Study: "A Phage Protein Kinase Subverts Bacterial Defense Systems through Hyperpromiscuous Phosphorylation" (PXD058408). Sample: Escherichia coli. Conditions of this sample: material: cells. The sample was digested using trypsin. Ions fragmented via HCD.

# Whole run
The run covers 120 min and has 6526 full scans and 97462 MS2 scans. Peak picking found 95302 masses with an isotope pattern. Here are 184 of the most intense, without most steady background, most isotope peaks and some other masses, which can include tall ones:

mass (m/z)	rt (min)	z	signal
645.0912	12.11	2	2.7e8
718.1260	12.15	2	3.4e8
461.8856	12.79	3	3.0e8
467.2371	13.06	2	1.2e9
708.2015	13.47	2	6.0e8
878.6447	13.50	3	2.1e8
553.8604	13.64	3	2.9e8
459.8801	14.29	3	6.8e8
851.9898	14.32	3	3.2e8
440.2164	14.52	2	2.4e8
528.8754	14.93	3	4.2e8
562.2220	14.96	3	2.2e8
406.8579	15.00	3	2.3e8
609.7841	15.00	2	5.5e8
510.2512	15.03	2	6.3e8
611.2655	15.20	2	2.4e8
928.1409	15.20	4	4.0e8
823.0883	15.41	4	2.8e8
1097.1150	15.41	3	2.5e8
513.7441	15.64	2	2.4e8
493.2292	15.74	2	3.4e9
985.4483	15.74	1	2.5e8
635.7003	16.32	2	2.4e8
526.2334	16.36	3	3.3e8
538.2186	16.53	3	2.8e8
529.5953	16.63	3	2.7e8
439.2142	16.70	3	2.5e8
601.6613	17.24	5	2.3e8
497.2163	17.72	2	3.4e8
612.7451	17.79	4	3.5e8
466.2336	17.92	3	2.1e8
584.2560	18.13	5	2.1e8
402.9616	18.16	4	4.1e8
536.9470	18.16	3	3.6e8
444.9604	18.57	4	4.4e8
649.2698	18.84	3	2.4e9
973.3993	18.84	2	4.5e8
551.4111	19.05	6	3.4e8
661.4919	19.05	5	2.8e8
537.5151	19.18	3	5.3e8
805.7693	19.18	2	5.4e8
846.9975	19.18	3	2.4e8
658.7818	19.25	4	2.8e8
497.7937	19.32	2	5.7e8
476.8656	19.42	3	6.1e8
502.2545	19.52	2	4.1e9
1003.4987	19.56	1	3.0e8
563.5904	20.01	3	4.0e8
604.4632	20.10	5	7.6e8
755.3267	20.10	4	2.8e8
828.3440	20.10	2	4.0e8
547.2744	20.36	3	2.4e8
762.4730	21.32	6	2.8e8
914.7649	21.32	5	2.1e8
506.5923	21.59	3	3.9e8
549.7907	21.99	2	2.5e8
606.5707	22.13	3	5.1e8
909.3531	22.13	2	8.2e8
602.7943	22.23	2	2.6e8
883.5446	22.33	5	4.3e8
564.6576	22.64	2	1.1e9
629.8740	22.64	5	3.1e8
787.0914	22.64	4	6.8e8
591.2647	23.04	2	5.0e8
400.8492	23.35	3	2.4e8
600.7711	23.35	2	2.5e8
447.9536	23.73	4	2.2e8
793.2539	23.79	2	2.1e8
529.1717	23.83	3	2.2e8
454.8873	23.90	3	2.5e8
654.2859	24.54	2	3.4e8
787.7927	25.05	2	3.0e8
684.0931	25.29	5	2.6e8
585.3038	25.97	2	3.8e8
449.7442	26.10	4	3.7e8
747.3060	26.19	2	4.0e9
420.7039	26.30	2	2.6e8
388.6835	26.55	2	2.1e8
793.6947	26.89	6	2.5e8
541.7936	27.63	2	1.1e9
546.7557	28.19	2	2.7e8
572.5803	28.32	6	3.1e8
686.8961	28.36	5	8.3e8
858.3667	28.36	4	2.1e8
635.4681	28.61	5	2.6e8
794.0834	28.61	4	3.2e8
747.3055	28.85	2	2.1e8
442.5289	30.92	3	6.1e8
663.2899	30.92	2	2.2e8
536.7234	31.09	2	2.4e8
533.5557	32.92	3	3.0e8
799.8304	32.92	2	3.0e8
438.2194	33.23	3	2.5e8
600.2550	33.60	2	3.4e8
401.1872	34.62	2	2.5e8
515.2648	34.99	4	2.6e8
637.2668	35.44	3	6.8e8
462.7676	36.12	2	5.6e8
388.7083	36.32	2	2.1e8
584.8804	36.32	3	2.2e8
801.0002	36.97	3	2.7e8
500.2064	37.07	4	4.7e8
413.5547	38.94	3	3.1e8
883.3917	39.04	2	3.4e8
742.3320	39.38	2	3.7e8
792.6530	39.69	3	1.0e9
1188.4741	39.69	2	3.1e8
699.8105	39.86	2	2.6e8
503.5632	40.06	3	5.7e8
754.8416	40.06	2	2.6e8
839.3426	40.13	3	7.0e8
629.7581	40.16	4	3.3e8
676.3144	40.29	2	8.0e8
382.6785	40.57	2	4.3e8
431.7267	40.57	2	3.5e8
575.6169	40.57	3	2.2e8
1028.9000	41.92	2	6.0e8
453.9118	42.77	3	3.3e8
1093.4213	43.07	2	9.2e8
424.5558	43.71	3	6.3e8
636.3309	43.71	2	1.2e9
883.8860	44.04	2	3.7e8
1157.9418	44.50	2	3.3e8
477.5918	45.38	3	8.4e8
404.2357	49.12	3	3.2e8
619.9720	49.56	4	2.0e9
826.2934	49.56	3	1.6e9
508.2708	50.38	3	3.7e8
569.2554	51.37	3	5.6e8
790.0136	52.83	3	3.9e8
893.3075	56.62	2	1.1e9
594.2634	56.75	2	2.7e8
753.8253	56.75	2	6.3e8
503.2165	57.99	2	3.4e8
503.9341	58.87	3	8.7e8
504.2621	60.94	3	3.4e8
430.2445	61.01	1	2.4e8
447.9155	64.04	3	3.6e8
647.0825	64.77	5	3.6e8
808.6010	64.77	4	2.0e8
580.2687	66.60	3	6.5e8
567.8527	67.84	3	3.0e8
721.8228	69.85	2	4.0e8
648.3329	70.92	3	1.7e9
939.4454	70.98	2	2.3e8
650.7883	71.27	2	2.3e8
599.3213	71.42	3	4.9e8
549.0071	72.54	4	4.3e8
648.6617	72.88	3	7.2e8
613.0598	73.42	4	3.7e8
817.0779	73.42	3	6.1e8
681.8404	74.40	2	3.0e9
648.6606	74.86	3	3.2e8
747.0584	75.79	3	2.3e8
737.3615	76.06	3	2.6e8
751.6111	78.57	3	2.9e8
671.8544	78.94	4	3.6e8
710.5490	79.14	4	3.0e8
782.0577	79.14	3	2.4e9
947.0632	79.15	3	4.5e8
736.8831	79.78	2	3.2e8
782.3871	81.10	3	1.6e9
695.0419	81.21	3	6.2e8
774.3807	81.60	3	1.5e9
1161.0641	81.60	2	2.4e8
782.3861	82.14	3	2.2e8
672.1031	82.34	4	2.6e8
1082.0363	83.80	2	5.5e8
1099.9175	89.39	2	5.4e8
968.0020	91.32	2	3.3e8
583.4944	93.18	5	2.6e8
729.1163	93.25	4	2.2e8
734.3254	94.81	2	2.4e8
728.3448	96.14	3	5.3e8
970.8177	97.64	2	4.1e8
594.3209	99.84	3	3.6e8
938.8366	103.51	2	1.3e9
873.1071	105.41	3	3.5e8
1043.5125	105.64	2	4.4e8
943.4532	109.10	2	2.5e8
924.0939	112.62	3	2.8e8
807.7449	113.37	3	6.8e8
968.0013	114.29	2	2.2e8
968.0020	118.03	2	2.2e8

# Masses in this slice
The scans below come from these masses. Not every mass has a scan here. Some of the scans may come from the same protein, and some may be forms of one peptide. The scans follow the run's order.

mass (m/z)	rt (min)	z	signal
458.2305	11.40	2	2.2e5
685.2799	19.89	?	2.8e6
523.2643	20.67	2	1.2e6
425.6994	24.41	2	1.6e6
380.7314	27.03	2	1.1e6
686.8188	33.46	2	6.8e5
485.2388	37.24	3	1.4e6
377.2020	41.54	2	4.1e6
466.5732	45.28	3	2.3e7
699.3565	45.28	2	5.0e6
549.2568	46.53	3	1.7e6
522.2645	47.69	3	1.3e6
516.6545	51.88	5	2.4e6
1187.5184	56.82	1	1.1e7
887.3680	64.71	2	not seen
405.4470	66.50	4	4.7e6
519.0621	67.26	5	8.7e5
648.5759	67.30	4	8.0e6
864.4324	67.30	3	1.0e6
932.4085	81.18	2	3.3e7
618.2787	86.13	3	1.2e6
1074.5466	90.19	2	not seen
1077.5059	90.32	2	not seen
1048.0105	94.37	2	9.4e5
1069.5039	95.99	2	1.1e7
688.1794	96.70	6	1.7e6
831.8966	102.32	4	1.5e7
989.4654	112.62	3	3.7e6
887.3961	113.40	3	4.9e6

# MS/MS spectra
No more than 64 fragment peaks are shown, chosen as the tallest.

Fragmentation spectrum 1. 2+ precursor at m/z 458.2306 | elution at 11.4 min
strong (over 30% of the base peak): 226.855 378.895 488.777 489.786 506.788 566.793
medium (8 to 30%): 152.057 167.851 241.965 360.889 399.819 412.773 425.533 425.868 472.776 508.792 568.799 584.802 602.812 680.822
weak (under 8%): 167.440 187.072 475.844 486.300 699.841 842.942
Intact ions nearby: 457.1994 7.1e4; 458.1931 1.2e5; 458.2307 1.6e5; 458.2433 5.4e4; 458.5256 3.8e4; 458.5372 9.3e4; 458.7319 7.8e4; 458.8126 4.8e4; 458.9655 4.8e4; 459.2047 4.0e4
Candidate sequences:
* GEDQPNKK (confidence 90%)
Peak annotations: 486.300 = y4+, 187.072 = b2+

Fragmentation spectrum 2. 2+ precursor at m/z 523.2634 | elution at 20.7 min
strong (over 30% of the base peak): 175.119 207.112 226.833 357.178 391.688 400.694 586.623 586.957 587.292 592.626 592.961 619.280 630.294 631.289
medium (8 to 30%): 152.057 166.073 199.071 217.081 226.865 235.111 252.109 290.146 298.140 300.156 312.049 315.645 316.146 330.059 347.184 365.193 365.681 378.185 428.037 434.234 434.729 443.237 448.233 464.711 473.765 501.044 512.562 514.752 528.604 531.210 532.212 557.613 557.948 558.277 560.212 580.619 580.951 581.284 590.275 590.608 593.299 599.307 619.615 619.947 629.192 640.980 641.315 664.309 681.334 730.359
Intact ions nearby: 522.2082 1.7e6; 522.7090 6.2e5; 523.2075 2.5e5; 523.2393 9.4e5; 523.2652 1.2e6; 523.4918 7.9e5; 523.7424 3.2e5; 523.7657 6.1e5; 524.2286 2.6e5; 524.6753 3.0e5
Candidate sequences:
* HNLPHNSLN (confidence 95%)
Peak annotations: 681.334 = y6+, 252.109 = b2+, 365.193 = b3+, 599.307 = b5+, 300.156 = b5++, 357.178 = b6++, 400.694 = b7++, 664.309 = y6-NH3+, 347.184 = b3-H2O+, 391.688 = b7-H2O++, 448.233 = b8-H2O++, 514.752 = prec-NH3++

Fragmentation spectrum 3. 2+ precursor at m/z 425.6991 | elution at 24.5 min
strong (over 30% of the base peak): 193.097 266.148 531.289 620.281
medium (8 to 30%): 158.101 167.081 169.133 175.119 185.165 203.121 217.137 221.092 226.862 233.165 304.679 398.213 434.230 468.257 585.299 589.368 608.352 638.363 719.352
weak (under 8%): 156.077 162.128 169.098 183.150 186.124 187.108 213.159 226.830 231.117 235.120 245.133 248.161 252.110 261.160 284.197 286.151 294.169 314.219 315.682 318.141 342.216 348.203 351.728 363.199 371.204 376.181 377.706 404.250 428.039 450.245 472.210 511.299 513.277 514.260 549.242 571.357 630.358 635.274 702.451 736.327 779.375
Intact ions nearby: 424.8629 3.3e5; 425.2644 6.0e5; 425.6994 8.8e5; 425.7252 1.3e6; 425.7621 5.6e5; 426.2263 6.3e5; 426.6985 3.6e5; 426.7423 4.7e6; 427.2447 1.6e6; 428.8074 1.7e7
Candidate sequences:
* MVADMQR (confidence 85%)
Peak annotations: 175.119 = y1+, 549.242 = y4+, 620.281 = y5+, 719.352 = y6+, 231.117 = b2+, 286.151 = y2-NH3+, 203.121 = a2+
Probably mixed in: LVAVPHSK/2 at m/z 425.76, with 213.159 = b2+, 284.197 = b3+, 371.204 = y3+, 468.257 = y4+, 638.363 = y6+

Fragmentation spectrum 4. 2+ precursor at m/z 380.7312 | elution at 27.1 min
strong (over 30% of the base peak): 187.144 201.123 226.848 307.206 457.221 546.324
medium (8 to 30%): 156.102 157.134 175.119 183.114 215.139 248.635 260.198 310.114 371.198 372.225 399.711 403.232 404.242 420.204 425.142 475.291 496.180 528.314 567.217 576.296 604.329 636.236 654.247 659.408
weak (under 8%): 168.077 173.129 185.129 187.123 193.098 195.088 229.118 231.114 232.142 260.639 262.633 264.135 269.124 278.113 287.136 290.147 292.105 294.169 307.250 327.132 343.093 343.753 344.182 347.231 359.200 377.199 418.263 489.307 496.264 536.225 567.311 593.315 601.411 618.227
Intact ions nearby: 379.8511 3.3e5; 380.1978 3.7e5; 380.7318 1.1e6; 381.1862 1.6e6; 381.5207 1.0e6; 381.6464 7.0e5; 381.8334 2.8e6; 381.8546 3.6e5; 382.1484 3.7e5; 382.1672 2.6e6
Candidate sequences:
* TLAASGIK (confidence 99%)
Peak annotations: 260.198 = y2+, 404.242 = y4+, 475.291 = y5+, 546.324 = y6+, 659.408 = y7+, 215.139 = b2+, 528.314 = y6-H2O+, 187.144 = a2+, 372.225 = prec-NH3++, 287.136 = int. AASG

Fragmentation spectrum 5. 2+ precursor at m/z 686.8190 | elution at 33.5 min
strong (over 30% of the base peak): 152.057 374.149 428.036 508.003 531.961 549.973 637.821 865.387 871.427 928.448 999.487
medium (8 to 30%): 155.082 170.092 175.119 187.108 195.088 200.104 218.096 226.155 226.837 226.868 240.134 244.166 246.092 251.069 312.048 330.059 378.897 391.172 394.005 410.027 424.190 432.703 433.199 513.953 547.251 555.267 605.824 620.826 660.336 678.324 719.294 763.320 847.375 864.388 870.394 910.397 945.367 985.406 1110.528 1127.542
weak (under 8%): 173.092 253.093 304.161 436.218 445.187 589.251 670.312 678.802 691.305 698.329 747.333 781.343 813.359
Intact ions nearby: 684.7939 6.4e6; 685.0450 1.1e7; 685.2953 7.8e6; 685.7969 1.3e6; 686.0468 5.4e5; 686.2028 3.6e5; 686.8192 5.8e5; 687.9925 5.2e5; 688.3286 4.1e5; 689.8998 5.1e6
Candidate sequences:
* NMQAGPNINEER (confidence 99%)
Peak annotations: 175.119 = y1+, 304.161 = y2+, 433.199 = y3+, 547.251 = y4+, 660.336 = y5+, 871.427 = y7+, 436.218 = y7++, 928.448 = y8+, 999.487 = y9+, 1127.542 = y10+, 246.092 = b2+, 374.149 = b3+, 445.187 = b4+, 1110.528 = y10-NH3+, 555.267 = y10-H2O++, 218.096 = a2+

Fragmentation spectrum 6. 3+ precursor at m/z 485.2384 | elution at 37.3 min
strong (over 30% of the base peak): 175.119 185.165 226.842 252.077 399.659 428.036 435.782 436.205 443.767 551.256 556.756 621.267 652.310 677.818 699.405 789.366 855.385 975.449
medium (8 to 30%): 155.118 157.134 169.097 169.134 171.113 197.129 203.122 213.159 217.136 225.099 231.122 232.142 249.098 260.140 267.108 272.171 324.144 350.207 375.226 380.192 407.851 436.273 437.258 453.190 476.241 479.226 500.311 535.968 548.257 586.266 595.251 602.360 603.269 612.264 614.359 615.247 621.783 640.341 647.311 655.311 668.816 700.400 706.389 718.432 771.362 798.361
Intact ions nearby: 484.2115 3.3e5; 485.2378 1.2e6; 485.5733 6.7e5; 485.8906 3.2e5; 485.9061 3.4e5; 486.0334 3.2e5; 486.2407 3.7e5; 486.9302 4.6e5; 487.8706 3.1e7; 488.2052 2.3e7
Candidate sequences:
* VLEHWHTGSMTR (confidence 99%)
Peak annotations: 175.119 = y1+, 551.256 = y5+, 652.310 = y6+, 789.366 = y7+, 975.449 = y8+, 556.756 = y9++, 677.818 = y11++, 213.159 = b2+, 771.362 = y7-H2O+, 668.816 = y11-H2O++, 185.165 = a2+, 380.192 = int. LEH, 453.190 = int. EHW

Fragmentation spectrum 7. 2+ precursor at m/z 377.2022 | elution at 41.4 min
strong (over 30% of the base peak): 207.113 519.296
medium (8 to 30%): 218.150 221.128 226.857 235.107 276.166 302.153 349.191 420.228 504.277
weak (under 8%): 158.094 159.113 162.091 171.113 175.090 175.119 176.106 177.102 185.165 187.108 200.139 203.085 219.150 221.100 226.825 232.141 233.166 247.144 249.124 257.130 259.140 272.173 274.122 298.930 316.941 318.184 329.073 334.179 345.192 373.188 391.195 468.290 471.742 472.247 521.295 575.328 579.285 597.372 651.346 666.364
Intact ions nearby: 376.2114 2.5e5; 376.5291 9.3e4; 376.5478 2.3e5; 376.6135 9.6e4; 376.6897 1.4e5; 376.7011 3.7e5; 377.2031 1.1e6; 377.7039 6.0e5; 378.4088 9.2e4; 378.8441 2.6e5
Candidate sequences:
* SFVAMAK (confidence 98%)
Peak annotations: 218.150 = y2+, 349.191 = y3+, 420.228 = y4+, 519.296 = y5+, 666.364 = y6+, 235.107 = b2+, 334.179 = b3+, 200.139 = y2-H2O+, 207.113 = a2+, 171.113 = int. VA, 175.090 = int. AM-CO, 203.085 = int. AM, 219.150 = int. FV-CO, 247.144 = int. FV, 274.122 = int. AMA, 302.153 = int. VAM, 373.188 = int. VAMA

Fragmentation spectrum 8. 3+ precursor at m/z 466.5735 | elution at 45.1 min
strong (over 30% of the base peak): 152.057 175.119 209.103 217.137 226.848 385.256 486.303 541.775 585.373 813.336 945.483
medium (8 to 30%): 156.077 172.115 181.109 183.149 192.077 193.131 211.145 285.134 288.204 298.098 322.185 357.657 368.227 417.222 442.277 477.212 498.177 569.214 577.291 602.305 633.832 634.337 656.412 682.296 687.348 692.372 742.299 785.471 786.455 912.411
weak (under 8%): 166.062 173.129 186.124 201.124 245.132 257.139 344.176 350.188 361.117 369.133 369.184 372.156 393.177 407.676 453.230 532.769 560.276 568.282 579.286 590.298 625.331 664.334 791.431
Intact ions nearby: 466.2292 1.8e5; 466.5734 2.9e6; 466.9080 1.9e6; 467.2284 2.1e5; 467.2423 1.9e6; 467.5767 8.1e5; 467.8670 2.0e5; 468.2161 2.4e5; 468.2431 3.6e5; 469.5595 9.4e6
Candidate sequences:
* MLAHC(+57.02)EAVTPIR (confidence 99%)
Peak annotations: 175.119 = y1+, 288.204 = y2+, 385.256 = y3+, 193.131 = y3++, 486.303 = y4+, 585.373 = y5+, 656.412 = y6+, 945.483 = y8+, 541.775 = y9++, 577.291 = y10++, 633.832 = y11++, 245.132 = b2+, 453.230 = b4+, 742.299 = b6+, 813.336 = b7+, 912.411 = b8+, 368.227 = y3-NH3+, 532.769 = y9-H2O++, 568.282 = y10-H2O++, 625.331 = y11-NH3++, 217.137 = a2+, 173.129 = int. VT-CO, 181.109 = int. AH-CO, 183.149 = int. PI-CO, 201.124 = int. VT, 209.103 = int. AH, 211.145 = int. PI, 298.098 = int. HC(+57.02), 322.185 = int. LAH, 361.117 = int. C(+57.02)EA, 369.133 = int. AHC(+57.02), 498.177 = int. AHC(+57.02)E, 634.337 = y11++ 13C

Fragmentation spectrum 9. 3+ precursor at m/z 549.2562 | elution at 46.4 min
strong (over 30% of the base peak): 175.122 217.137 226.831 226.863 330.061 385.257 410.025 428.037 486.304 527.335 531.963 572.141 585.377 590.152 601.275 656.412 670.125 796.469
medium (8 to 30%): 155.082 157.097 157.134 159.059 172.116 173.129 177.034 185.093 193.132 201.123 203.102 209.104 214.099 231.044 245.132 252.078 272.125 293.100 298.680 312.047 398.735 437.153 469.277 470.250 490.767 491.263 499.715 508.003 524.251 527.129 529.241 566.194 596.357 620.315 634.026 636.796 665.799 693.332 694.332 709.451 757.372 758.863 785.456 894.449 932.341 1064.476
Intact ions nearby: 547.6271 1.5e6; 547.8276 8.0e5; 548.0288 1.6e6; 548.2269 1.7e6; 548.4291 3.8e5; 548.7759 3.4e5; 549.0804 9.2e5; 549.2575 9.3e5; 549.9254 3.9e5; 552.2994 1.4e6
Compared with scan 8, this peptide measures about 248.05 Da heavier. Recurring here: scan 8's b2+, y1+, y3+, y3++, y4+, y5+ and y6+. Shifted by that mass, divided by the ion's charge: that scan's y9++ to 665.799.
Candidate sequences:
* MLAHC(+305.07)EAVTPIR (confidence 90%)
Peak annotations: 175.122 = y1+, 385.257 = y3+, 193.132 = y3++, 486.304 = y4+, 585.377 = y5+, 656.412 = y6+, 785.456 = y7+, 665.799 = y9++, 245.132 = b2+, 469.277 = y4-NH3+, 217.137 = a2+

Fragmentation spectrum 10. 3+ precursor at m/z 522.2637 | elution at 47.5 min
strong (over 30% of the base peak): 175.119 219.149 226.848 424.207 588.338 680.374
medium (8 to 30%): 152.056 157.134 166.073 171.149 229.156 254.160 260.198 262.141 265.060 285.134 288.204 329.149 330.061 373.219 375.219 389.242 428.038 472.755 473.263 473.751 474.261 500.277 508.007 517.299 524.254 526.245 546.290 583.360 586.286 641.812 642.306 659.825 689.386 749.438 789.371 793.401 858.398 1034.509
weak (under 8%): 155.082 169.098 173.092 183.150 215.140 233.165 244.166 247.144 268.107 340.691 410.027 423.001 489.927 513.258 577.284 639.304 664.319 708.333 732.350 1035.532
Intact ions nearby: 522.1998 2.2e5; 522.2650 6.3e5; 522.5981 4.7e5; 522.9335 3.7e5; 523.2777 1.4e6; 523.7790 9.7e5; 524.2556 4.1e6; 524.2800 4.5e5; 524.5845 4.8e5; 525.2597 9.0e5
Candidate sequences:
* FVFHGGSGSTAQEIK (confidence 99%)
Peak annotations: 260.198 = y2+, 389.242 = y3+, 517.299 = y4+, 588.338 = y5+, 689.386 = y6+, 1034.509 = y11+, 586.286 = y12++, 659.825 = y13++, 247.144 = b2+, 732.350 = b7+, 789.371 = b8+, 500.277 = y4-NH3+, 577.284 = y12-H2O++, 513.258 = b4-H2O+, 858.398 = b9-H2O+, 219.149 = a2+, 329.149 = int. AQE

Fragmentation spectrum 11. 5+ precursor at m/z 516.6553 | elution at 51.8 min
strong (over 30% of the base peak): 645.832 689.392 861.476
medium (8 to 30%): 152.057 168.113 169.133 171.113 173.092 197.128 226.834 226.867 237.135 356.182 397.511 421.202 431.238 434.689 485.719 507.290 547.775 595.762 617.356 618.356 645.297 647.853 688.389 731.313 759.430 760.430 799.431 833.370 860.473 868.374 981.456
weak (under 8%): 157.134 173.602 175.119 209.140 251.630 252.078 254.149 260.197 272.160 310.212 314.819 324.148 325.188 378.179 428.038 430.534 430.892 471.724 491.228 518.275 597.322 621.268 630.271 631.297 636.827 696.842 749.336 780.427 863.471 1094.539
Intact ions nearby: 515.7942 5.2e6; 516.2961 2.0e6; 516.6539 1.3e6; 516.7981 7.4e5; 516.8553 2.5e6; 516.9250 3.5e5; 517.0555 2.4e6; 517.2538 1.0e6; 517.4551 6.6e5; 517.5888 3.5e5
Candidate sequences:
* HVHQMAEHYGVPVILHTDHC(+57.02)AK (confidence 99%)
Peak annotations: 378.179 = y3+, 630.271 = y5+, 731.313 = y6+, 868.374 = y7+, 434.689 = y7++, 981.456 = y8+, 491.228 = y8++, 1094.539 = y9+, 547.775 = y9++, 645.832 = y11++, 430.892 = y11+++, 237.135 = b2+, 251.630 = b4++, 833.370 = b7+, 485.719 = b8++, 324.148 = b8+++, 595.762 = b10++, 397.511 = b10+++, 645.297 = b11++, 430.534 = b11+++, 636.827 = y11-H2O++, 356.182 = b3-H2O+, 209.140 = a2+, 254.149 = int. GVP, 310.212 = int. PVI

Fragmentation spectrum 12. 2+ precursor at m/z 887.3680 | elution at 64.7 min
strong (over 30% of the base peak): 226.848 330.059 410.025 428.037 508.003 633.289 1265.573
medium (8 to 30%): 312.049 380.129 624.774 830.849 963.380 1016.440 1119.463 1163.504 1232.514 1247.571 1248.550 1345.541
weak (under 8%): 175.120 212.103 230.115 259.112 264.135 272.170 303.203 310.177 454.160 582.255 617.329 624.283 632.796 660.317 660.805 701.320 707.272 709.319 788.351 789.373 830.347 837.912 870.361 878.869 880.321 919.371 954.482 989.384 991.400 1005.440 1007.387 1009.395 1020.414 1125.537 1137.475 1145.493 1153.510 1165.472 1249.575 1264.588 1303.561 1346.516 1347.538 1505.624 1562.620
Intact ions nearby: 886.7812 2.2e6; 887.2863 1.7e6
Candidate sequences:
* NPGSDASEPMSFEDYK (confidence 90%)
Peak annotations: 310.177 = y2+, 701.320 = y5+, 788.351 = y6+, 919.371 = y7+, 1016.440 = y8+, 1145.493 = y9+, 1232.514 = y10+, 1303.561 = y11+, 1505.624 = y13+, 1562.620 = y14+, 830.347 = y15++, 212.103 = b2+, 454.160 = b5-NH3+, 878.869 = prec-NH3++, 830.849 = y15++ 13C

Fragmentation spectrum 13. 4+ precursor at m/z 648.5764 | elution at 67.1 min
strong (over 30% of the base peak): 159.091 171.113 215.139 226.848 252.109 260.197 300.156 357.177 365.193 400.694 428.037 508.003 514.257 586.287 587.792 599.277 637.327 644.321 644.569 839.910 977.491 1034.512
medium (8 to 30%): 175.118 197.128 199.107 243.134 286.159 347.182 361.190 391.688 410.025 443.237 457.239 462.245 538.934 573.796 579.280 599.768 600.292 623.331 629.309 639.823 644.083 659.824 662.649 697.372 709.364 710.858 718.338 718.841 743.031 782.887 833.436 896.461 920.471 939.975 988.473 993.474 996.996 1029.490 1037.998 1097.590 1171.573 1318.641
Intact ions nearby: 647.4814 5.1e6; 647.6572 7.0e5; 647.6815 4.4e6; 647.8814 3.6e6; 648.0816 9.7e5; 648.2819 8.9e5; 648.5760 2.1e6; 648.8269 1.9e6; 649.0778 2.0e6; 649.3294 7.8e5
Relative to scan 10, this peptide measures about 1026.51 Da heavier. The peaks in common include scan 10's y2+, y11+, y12++ and y13++.
Candidate sequences:
* HNLPHNSLNFVFHGGSGSTAQEIK (confidence 99%)
Peak annotations: 260.197 = y2+, 833.436 = y8+, 920.471 = y9+, 977.491 = y10+, 1034.512 = y11+, 1171.573 = y12+, 586.287 = y12++, 1318.641 = y13+, 659.824 = y13++, 709.364 = y14++, 782.887 = y15++, 839.910 = y16++, 896.461 = y17++, 939.975 = y18++, 996.996 = y19++, 743.031 = y21+++, 252.109 = b2+, 365.193 = b3+, 462.245 = b4+, 300.156 = b5++, 357.177 = b6++, 400.694 = b7++, 457.239 = b8++, 514.257 = b9++, 587.792 = b10++, 637.327 = b11++, 710.858 = b12++, 538.934 = b14+++, 1037.998 = b20++, 286.159 = y5-NH3++, 988.473 = y19-NH3++, 347.182 = b3-H2O+, 391.688 = b7-H2O++, 579.280 = b10-NH3++, 993.474 = b19-H2O++, 1029.490 = b20-NH3++, 644.321 = prec-NH3++++, 215.139 = int. EI-CO, 243.134 = int. EI, 361.190 = int. NFV, 644.569 = prec-NH3++++ 13C

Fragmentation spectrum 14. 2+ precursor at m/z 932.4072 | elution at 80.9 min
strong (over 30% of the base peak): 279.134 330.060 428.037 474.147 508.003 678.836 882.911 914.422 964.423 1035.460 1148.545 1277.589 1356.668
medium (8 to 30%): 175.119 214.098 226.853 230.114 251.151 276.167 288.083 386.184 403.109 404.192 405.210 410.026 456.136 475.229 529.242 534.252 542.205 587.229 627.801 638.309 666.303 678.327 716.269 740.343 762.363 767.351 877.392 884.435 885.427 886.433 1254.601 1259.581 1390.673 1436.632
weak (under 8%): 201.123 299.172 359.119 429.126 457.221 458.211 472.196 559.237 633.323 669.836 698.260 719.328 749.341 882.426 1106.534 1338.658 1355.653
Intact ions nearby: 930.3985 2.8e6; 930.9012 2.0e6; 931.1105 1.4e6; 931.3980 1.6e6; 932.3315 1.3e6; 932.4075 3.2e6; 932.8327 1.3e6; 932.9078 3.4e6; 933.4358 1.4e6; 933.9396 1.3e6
Candidate sequences:
* DGDDAIELASDEVETER (confidence 99%)
Peak annotations: 175.119 = y1+, 405.210 = y3+, 534.252 = y4+, 633.323 = y5+, 762.363 = y6+, 877.392 = y7+, 964.423 = y8+, 1035.460 = y9+, 1148.545 = y10+, 1277.589 = y11+, 1390.673 = y12+, 288.083 = b3+, 403.109 = b4+, 474.147 = b5+, 587.229 = b6+, 716.269 = b7+, 1259.581 = y11-H2O+, 456.136 = b5-H2O+, 698.260 = b7-H2O+, 559.237 = a6+, 359.119 = int. GDDA

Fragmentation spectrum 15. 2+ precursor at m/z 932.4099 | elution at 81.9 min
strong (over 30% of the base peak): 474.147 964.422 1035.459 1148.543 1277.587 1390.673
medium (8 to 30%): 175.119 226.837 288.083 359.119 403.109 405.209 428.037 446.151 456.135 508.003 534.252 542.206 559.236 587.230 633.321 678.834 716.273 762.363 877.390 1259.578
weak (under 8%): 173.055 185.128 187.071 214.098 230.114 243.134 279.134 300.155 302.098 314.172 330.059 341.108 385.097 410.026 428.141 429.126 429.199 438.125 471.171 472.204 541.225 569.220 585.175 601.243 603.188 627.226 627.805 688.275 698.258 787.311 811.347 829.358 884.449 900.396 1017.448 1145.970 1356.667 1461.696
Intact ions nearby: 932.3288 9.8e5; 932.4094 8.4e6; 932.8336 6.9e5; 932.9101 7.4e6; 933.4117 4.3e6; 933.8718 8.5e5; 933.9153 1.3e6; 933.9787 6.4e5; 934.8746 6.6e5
The same precursor as scan 14. Recurring here: scan 14's y5+, y6+, y7+, y8+, y9+, y10+, y11+ and y12+.
Candidate sequences:
* DGDDAIELASDEVETER (confidence 99%)
Peak annotations: 175.119 = y1+, 405.209 = y3+, 534.252 = y4+, 633.321 = y5+, 762.363 = y6+, 877.390 = y7+, 964.422 = y8+, 1035.459 = y9+, 1148.543 = y10+, 1277.587 = y11+, 1390.673 = y12+, 1461.696 = y13+, 173.055 = b2+, 288.083 = b3+, 403.109 = b4+, 474.147 = b5+, 587.230 = b6+, 716.273 = b7+, 829.358 = b8+, 900.396 = b9+, 1017.448 = y9-H2O+, 1259.578 = y11-H2O+, 385.097 = b4-H2O+, 456.135 = b5-H2O+, 569.220 = b6-H2O+, 698.258 = b7-H2O+, 811.347 = b8-H2O+, 446.151 = a5+, 559.236 = a6+, 688.275 = a7+, 185.128 = int. AI, 187.071 = int. DA, 243.134 = int. IE, 300.155 = int. DAI, 302.098 = int. DDA, 314.172 = int. AIE, 359.119 = int. GDDA, 429.199 = int. DAIE

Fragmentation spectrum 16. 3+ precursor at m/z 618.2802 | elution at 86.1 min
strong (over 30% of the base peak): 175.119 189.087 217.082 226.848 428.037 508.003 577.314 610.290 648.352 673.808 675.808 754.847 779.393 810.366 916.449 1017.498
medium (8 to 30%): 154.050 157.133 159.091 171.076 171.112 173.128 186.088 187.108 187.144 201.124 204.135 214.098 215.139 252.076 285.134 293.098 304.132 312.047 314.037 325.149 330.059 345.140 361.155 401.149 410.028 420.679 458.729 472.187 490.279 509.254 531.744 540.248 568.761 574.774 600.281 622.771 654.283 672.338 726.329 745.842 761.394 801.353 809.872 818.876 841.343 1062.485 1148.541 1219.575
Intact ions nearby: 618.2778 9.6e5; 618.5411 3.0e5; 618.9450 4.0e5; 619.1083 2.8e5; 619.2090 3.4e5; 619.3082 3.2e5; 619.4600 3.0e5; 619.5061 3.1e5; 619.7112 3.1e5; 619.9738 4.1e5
Candidate sequences:
* SEQGTMAMTHMASALMR (confidence 99%)
Peak annotations: 175.119 = y1+, 490.279 = y4+, 577.314 = y5+, 648.352 = y6+, 779.393 = y7+, 916.449 = y8+, 458.729 = y8++, 1017.498 = y9+, 509.254 = y9++, 1148.541 = y10+, 574.774 = y10++, 1219.575 = y11+, 610.290 = y11++, 675.808 = y12++, 726.329 = y13++, 754.847 = y14++, 818.876 = y15++, 217.082 = b2+, 345.140 = b3+, 745.842 = y14-H2O++, 809.872 = y15-H2O++, 810.366 = y15-NH3++, 189.087 = a2+, 186.088 = int. QG, 304.132 = int. TMA, 361.155 = int. GTMA

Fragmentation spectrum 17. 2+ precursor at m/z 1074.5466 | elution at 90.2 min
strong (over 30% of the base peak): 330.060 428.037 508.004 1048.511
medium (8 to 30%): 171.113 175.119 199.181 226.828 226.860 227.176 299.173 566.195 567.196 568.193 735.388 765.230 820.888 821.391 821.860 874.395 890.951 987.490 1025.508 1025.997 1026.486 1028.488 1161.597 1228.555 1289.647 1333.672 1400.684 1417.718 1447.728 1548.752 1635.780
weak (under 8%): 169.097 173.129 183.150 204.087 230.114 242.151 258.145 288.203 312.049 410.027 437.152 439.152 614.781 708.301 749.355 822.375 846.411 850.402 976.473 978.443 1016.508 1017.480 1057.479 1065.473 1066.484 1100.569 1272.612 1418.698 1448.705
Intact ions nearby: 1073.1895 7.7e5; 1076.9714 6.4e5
Candidate sequences:
* ILASQSMQQLPTDMQSTLR (confidence 99%)
Peak annotations: 175.119 = y1+, 288.203 = y2+, 735.388 = y6+, 850.402 = y7+, 1048.511 = y9+, 1161.597 = y10+, 1289.647 = y11+, 1417.718 = y12+, 1548.752 = y13+, 1635.780 = y14+, 227.176 = b2+, 987.490 = b9+, 1100.569 = b10+, 1272.612 = y11-NH3+, 1400.684 = y12-NH3+, 199.181 = a2+

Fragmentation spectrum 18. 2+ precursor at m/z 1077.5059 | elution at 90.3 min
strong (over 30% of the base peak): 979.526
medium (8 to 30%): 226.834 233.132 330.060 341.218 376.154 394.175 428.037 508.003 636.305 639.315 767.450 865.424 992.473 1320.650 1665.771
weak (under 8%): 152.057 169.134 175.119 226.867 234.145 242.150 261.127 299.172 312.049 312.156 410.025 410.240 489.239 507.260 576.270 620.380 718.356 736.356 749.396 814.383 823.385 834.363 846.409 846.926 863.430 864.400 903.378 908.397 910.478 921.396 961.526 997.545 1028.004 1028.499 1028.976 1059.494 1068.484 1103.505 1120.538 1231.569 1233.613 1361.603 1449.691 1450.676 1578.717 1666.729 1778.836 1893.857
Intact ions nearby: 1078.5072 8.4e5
Candidate sequences:
* M(+15.99)IDLSEESLQENIEIC(+57.02)SK (confidence 99%)
Peak annotations: 234.145 = y2+, 394.175 = y3+, 507.260 = y4+, 636.305 = y5+, 749.396 = y6+, 863.430 = y7+, 992.473 = y8+, 1120.538 = y9+, 1233.613 = y10+, 1320.650 = y11+, 1449.691 = y12+, 1578.717 = y13+, 1665.771 = y14+, 1778.836 = y15+, 1893.857 = y16+, 261.127 = b2+, 376.154 = b3+, 489.239 = b4+, 576.270 = b5+, 834.363 = b7+, 921.396 = b8+, 846.409 = y7-NH3+, 1103.505 = y9-NH3+, 312.156 = b3-CH4SO+, 903.378 = b8-H2O+, 233.132 = a2+, 1068.484 = prec-H2O++

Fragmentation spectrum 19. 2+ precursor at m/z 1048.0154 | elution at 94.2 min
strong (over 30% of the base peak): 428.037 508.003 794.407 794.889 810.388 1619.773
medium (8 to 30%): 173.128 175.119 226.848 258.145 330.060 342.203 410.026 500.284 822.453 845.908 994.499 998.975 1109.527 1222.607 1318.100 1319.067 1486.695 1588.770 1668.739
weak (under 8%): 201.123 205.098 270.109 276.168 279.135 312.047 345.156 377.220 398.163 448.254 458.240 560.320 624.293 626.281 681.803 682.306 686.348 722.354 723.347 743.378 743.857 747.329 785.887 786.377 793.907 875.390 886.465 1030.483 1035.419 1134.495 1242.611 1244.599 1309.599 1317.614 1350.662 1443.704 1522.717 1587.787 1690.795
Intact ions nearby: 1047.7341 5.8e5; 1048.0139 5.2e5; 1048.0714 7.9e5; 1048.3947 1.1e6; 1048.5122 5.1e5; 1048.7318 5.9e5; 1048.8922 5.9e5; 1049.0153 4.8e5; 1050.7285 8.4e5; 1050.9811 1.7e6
Candidate sequences:
* SIGFAPGDQLDGDYVNAVTR (confidence 99%)
Peak annotations: 175.119 = y1+, 276.168 = y2+, 560.320 = y5+, 822.453 = y7+, 994.499 = y9+, 1109.527 = y10+, 1222.607 = y11+, 1350.662 = y12+, 1522.717 = y14+, 1619.773 = y15+, 810.388 = y15++, 1690.795 = y16+, 845.908 = y16++, 201.123 = b2+, 258.145 = b3+, 458.240 = b5-H2O+, 173.128 = a2+, 270.109 = int. PGD, 626.281 = int. PGDQLD

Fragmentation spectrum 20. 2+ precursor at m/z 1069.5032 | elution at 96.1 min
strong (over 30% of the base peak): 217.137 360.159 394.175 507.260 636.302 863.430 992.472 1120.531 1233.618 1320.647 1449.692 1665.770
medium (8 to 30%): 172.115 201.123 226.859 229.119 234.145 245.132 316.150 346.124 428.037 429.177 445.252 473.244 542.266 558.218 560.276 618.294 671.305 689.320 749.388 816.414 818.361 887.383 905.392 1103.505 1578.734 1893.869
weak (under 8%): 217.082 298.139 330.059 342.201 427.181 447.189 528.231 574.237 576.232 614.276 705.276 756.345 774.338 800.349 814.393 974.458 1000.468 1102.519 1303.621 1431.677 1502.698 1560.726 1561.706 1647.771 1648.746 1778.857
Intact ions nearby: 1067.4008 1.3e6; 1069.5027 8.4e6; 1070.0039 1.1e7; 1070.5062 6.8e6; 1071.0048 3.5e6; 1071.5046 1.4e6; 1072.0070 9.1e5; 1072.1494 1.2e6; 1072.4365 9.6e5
Against scan 18, the neutral mass is about 16.01 Da lighter. Shared peaks include that scan's y9+, y10+, y11+, y12+, y13+, y14+, y15+ and y16+. Shifted by that mass: that scan's b3+ to 360.159, b4+ to 473.244, b5+ to 560.276, b7+ to 818.361, b8+ to 905.392.
Candidate sequences:
* MIDLSEESLQENIEIC(+57.02)SK (confidence 99%)
Peak annotations: 234.145 = y2+, 394.175 = y3+, 507.260 = y4+, 636.302 = y5+, 749.388 = y6+, 863.430 = y7+, 992.472 = y8+, 1120.531 = y9+, 1233.618 = y10+, 1320.647 = y11+, 1449.692 = y12+, 1578.734 = y13+, 1665.770 = y14+, 1778.857 = y15+, 1893.869 = y16+, 245.132 = b2+, 360.159 = b3+, 473.244 = b4+, 560.276 = b5+, 689.320 = b6+, 818.361 = b7+, 905.392 = b8+, 1502.698 = b13+, 618.294 = y5-H2O+, 974.458 = y8-H2O+, 1102.519 = y9-H2O+, 1103.505 = y9-NH3+, 1303.621 = y11-NH3+, 1431.677 = y12-H2O+, 1560.726 = y13-H2O+, 1561.706 = y13-NH3+, 1648.746 = y14-NH3+, 542.266 = b5-H2O+, 671.305 = b6-H2O+, 800.349 = b7-H2O+, 887.383 = b8-H2O+, 1000.468 = b9-H2O+, 217.137 = a2+, 201.123 = int. LS, 217.082 = int. SE, 229.119 = int. ID, 298.139 = int. DLS-H2O, 316.150 = int. DLS, 342.201 = int. IDL, 346.124 = int. SEE

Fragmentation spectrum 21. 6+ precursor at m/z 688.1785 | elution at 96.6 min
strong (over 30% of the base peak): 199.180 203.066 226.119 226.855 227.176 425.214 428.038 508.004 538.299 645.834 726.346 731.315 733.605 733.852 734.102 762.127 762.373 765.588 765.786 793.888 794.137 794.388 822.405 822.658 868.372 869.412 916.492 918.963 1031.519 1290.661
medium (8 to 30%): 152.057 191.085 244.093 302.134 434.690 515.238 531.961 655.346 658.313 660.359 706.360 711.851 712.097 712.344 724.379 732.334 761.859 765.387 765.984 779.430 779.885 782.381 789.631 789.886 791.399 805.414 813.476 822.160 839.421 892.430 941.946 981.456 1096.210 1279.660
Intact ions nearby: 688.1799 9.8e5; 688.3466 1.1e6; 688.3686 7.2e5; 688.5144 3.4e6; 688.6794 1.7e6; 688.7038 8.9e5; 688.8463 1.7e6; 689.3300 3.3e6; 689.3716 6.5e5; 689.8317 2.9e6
Compared with scan 11, the neutral mass is about 1544.79 Da heavier. Recurring here: scan 11's y6+, y7+, y7++, y8+ and y11++.
Candidate sequences:
* SDVPQGAAILGAISGAHHVHQMAEHYGVPVILHTDHC(+57.02)AK (confidence 90%)
Peak annotations: 515.238 = y4+, 731.315 = y6+, 868.372 = y7+, 434.690 = y7++, 981.456 = y8+, 1290.661 = y11+, 645.834 = y11++, 805.414 = y14++, 203.066 = b2+, 302.134 = b3+, 726.346 = b8+, 839.421 = b9+, 822.405 = b9-NH3+

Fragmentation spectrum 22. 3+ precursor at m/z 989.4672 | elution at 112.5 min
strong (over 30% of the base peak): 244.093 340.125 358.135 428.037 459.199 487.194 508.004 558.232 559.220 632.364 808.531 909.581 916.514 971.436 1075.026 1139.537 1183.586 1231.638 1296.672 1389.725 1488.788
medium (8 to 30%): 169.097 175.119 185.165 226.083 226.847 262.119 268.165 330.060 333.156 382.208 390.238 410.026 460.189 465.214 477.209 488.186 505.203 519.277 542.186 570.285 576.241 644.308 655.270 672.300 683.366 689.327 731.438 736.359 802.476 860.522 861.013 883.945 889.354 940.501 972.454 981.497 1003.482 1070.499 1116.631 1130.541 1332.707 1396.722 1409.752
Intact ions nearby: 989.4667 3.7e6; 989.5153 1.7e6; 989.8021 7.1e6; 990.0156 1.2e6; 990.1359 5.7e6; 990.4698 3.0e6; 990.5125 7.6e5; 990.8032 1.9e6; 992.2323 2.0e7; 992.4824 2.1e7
Candidate sequences:
* ENNFALPAVNC(+305.07)VGTDSINAVLETAAK (confidence 80%)
Peak annotations: 390.238 = y4+, 519.277 = y5+, 632.364 = y6+, 731.438 = y7+, 802.476 = y8+, 916.514 = y9+, 1116.631 = y11+, 1231.638 = y12+, 1332.707 = y13+, 1389.725 = y14+, 1488.788 = y15+, 1139.537 = y20++, 244.093 = b2+, 358.135 = b3+, 505.203 = b4+, 576.241 = b5+, 689.327 = b6+, 1130.541 = y20-H2O++, 226.083 = b2-H2O+, 340.125 = b3-H2O+, 487.194 = b4-H2O+, 488.186 = b4-NH3+, 558.232 = b5-H2O+, 559.220 = b5-NH3+, 672.300 = b6-NH3+, 477.209 = a4+, 169.097 = int. PA, 262.119 = int. NF, 268.165 = int. PAV, 333.156 = int. NFA, 382.208 = int. PAVN, 889.354 = int. PAVNC(+305.07)V

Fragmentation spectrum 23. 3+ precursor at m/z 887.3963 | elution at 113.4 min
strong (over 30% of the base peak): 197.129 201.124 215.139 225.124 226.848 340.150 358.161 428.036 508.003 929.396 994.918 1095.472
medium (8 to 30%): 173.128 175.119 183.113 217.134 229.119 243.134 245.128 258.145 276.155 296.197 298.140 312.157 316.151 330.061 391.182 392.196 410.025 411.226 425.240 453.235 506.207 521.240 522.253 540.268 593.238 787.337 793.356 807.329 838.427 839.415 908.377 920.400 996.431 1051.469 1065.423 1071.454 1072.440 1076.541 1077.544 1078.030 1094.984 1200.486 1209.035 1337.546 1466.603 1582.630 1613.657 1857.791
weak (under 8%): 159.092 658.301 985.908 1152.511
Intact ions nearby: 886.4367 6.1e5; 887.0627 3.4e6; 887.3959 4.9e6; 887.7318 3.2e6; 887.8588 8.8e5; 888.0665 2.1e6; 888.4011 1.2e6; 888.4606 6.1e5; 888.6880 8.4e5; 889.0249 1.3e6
Candidate sequences:
* ELDISIMPFFEHEYDSLSDDEK picked at isotope +1 (confidence 99%)
Peak annotations: 276.155 = y2+, 391.182 = y3+, 506.207 = y4+, 593.238 = y5+, 793.356 = y7+, 908.377 = y8+, 1071.454 = y9+, 1200.486 = y10+, 1337.546 = y11+, 1466.603 = y12+, 1613.657 = y13+, 807.329 = y13++, 1857.791 = y15+, 929.396 = y15++, 994.918 = y16++, 1051.469 = y17++, 1094.984 = y18++, 1209.035 = y20++, 243.134 = b2+, 358.161 = b3+, 258.145 = y2-H2O+, 920.400 = y15-H2O++, 985.908 = y16-H2O++, 225.124 = b2-H2O+, 340.150 = b3-H2O+, 453.235 = b4-H2O+, 540.268 = b5-H2O+, 215.139 = a2+, 173.128 = int. IS-CO, 183.113 = int. IS-H2O, 201.124 = int. IS, 217.134 = int. PF-CO, 229.119 = int. LD, 245.128 = int. PF, 298.140 = int. DIS-H2O, 316.151 = int. DIS, 392.196 = int. PFF, 521.240 = int. PFFE, 658.301 = int. PFFEH, 787.337 = int. PFFEHE

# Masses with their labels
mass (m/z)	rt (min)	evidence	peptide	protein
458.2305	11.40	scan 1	GEDQPNKK	fbaA
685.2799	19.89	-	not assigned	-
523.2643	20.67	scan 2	HNLPHNSLN	fbaA
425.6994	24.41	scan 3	MVADMQR	pqiB
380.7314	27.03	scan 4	TLAASGIK	fabI
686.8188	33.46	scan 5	NMQAGPNINEER	napA
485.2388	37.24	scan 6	VLEHWHTGSMTR	napA
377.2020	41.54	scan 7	SFVAMAK	fabI
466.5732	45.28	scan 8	MLAHC(+57.02)EAVTPIR	fabI
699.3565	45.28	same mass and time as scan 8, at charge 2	MLAHC(+57.02)EAVTPIR	fabI
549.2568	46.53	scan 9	MLAHC(+305.07)EAVTPIR	fabI
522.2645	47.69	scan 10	FVFHGGSGSTAQEIK	fbaA
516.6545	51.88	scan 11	HVHQMAEHYGVPVILHTDHC(+57.02)AK	fbaA
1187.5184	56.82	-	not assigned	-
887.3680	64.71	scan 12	NPGSDASEPMSFEDYK	napA
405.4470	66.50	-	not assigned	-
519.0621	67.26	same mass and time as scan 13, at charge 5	HNLPHNSLNFVFHGGSGSTAQEIK	fbaA
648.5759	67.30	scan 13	HNLPHNSLNFVFHGGSGSTAQEIK	fbaA
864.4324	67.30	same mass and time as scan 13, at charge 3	HNLPHNSLNFVFHGGSGSTAQEIK	fbaA
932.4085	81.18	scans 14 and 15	DGDDAIELASDEVETER	-
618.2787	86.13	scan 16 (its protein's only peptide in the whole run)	SEQGTMAMTHMASALMR	yhfY (rests on one peptide)
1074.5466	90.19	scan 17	ILASQSMQQLPTDMQSTLR	pqiB
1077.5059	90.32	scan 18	M(+15.99)IDLSEESLQENIEIC(+57.02)SK	fbaA
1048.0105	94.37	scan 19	SIGFAPGDQLDGDYVNAVTR	fabI
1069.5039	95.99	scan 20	MIDLSEESLQENIEIC(+57.02)SK	fbaA
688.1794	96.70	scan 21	SDVPQGAAILGAISGAHHVHQMAEHYGVPVILHTDHC(+57.02)AK	fbaA
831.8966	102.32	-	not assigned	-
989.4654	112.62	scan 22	ENNFALPAVNC(+305.07)VGTDSINAVLETAAK (uncertain)	fbaA, if the peptide is right
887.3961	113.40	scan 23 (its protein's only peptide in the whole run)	ELDISIMPFFEHEYDSLSDDEK picked at isotope +1	sdhE (rests on one peptide)

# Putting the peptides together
- Scans 1, 2, 10, 11, 13, 18, 20 and 21: 7 peptides of Fructose-bisphosphate aldolase class 2 (fbaA, P0AB72). These scans cover residues 76-114, 143-160, 253-276 and 320-327 of its 359 residues. Scan 22 may belong here too.
- Scans 3 and 17: 2 peptides of Intermembrane transport protein PqiB (pqiB, P43671). These scans cover residues 464-482 and 501-507 of its 546 residues.
- Scans 4, 7, 8, 9 and 19: 4 peptides of Enoyl-[acyl-carrier-protein] reductase [NADH] FabI (fabI, P0AEK5). These scans cover residues 91-110, 123-129, 194-201 and 206-217 of its 262 residues.
- Scans 5, 6 and 12: 3 peptides of Periplasmic nitrate reductase (napA, Q8XE47). These scans cover residues 315-330, 483-494 and 721-732 of its 828 residues.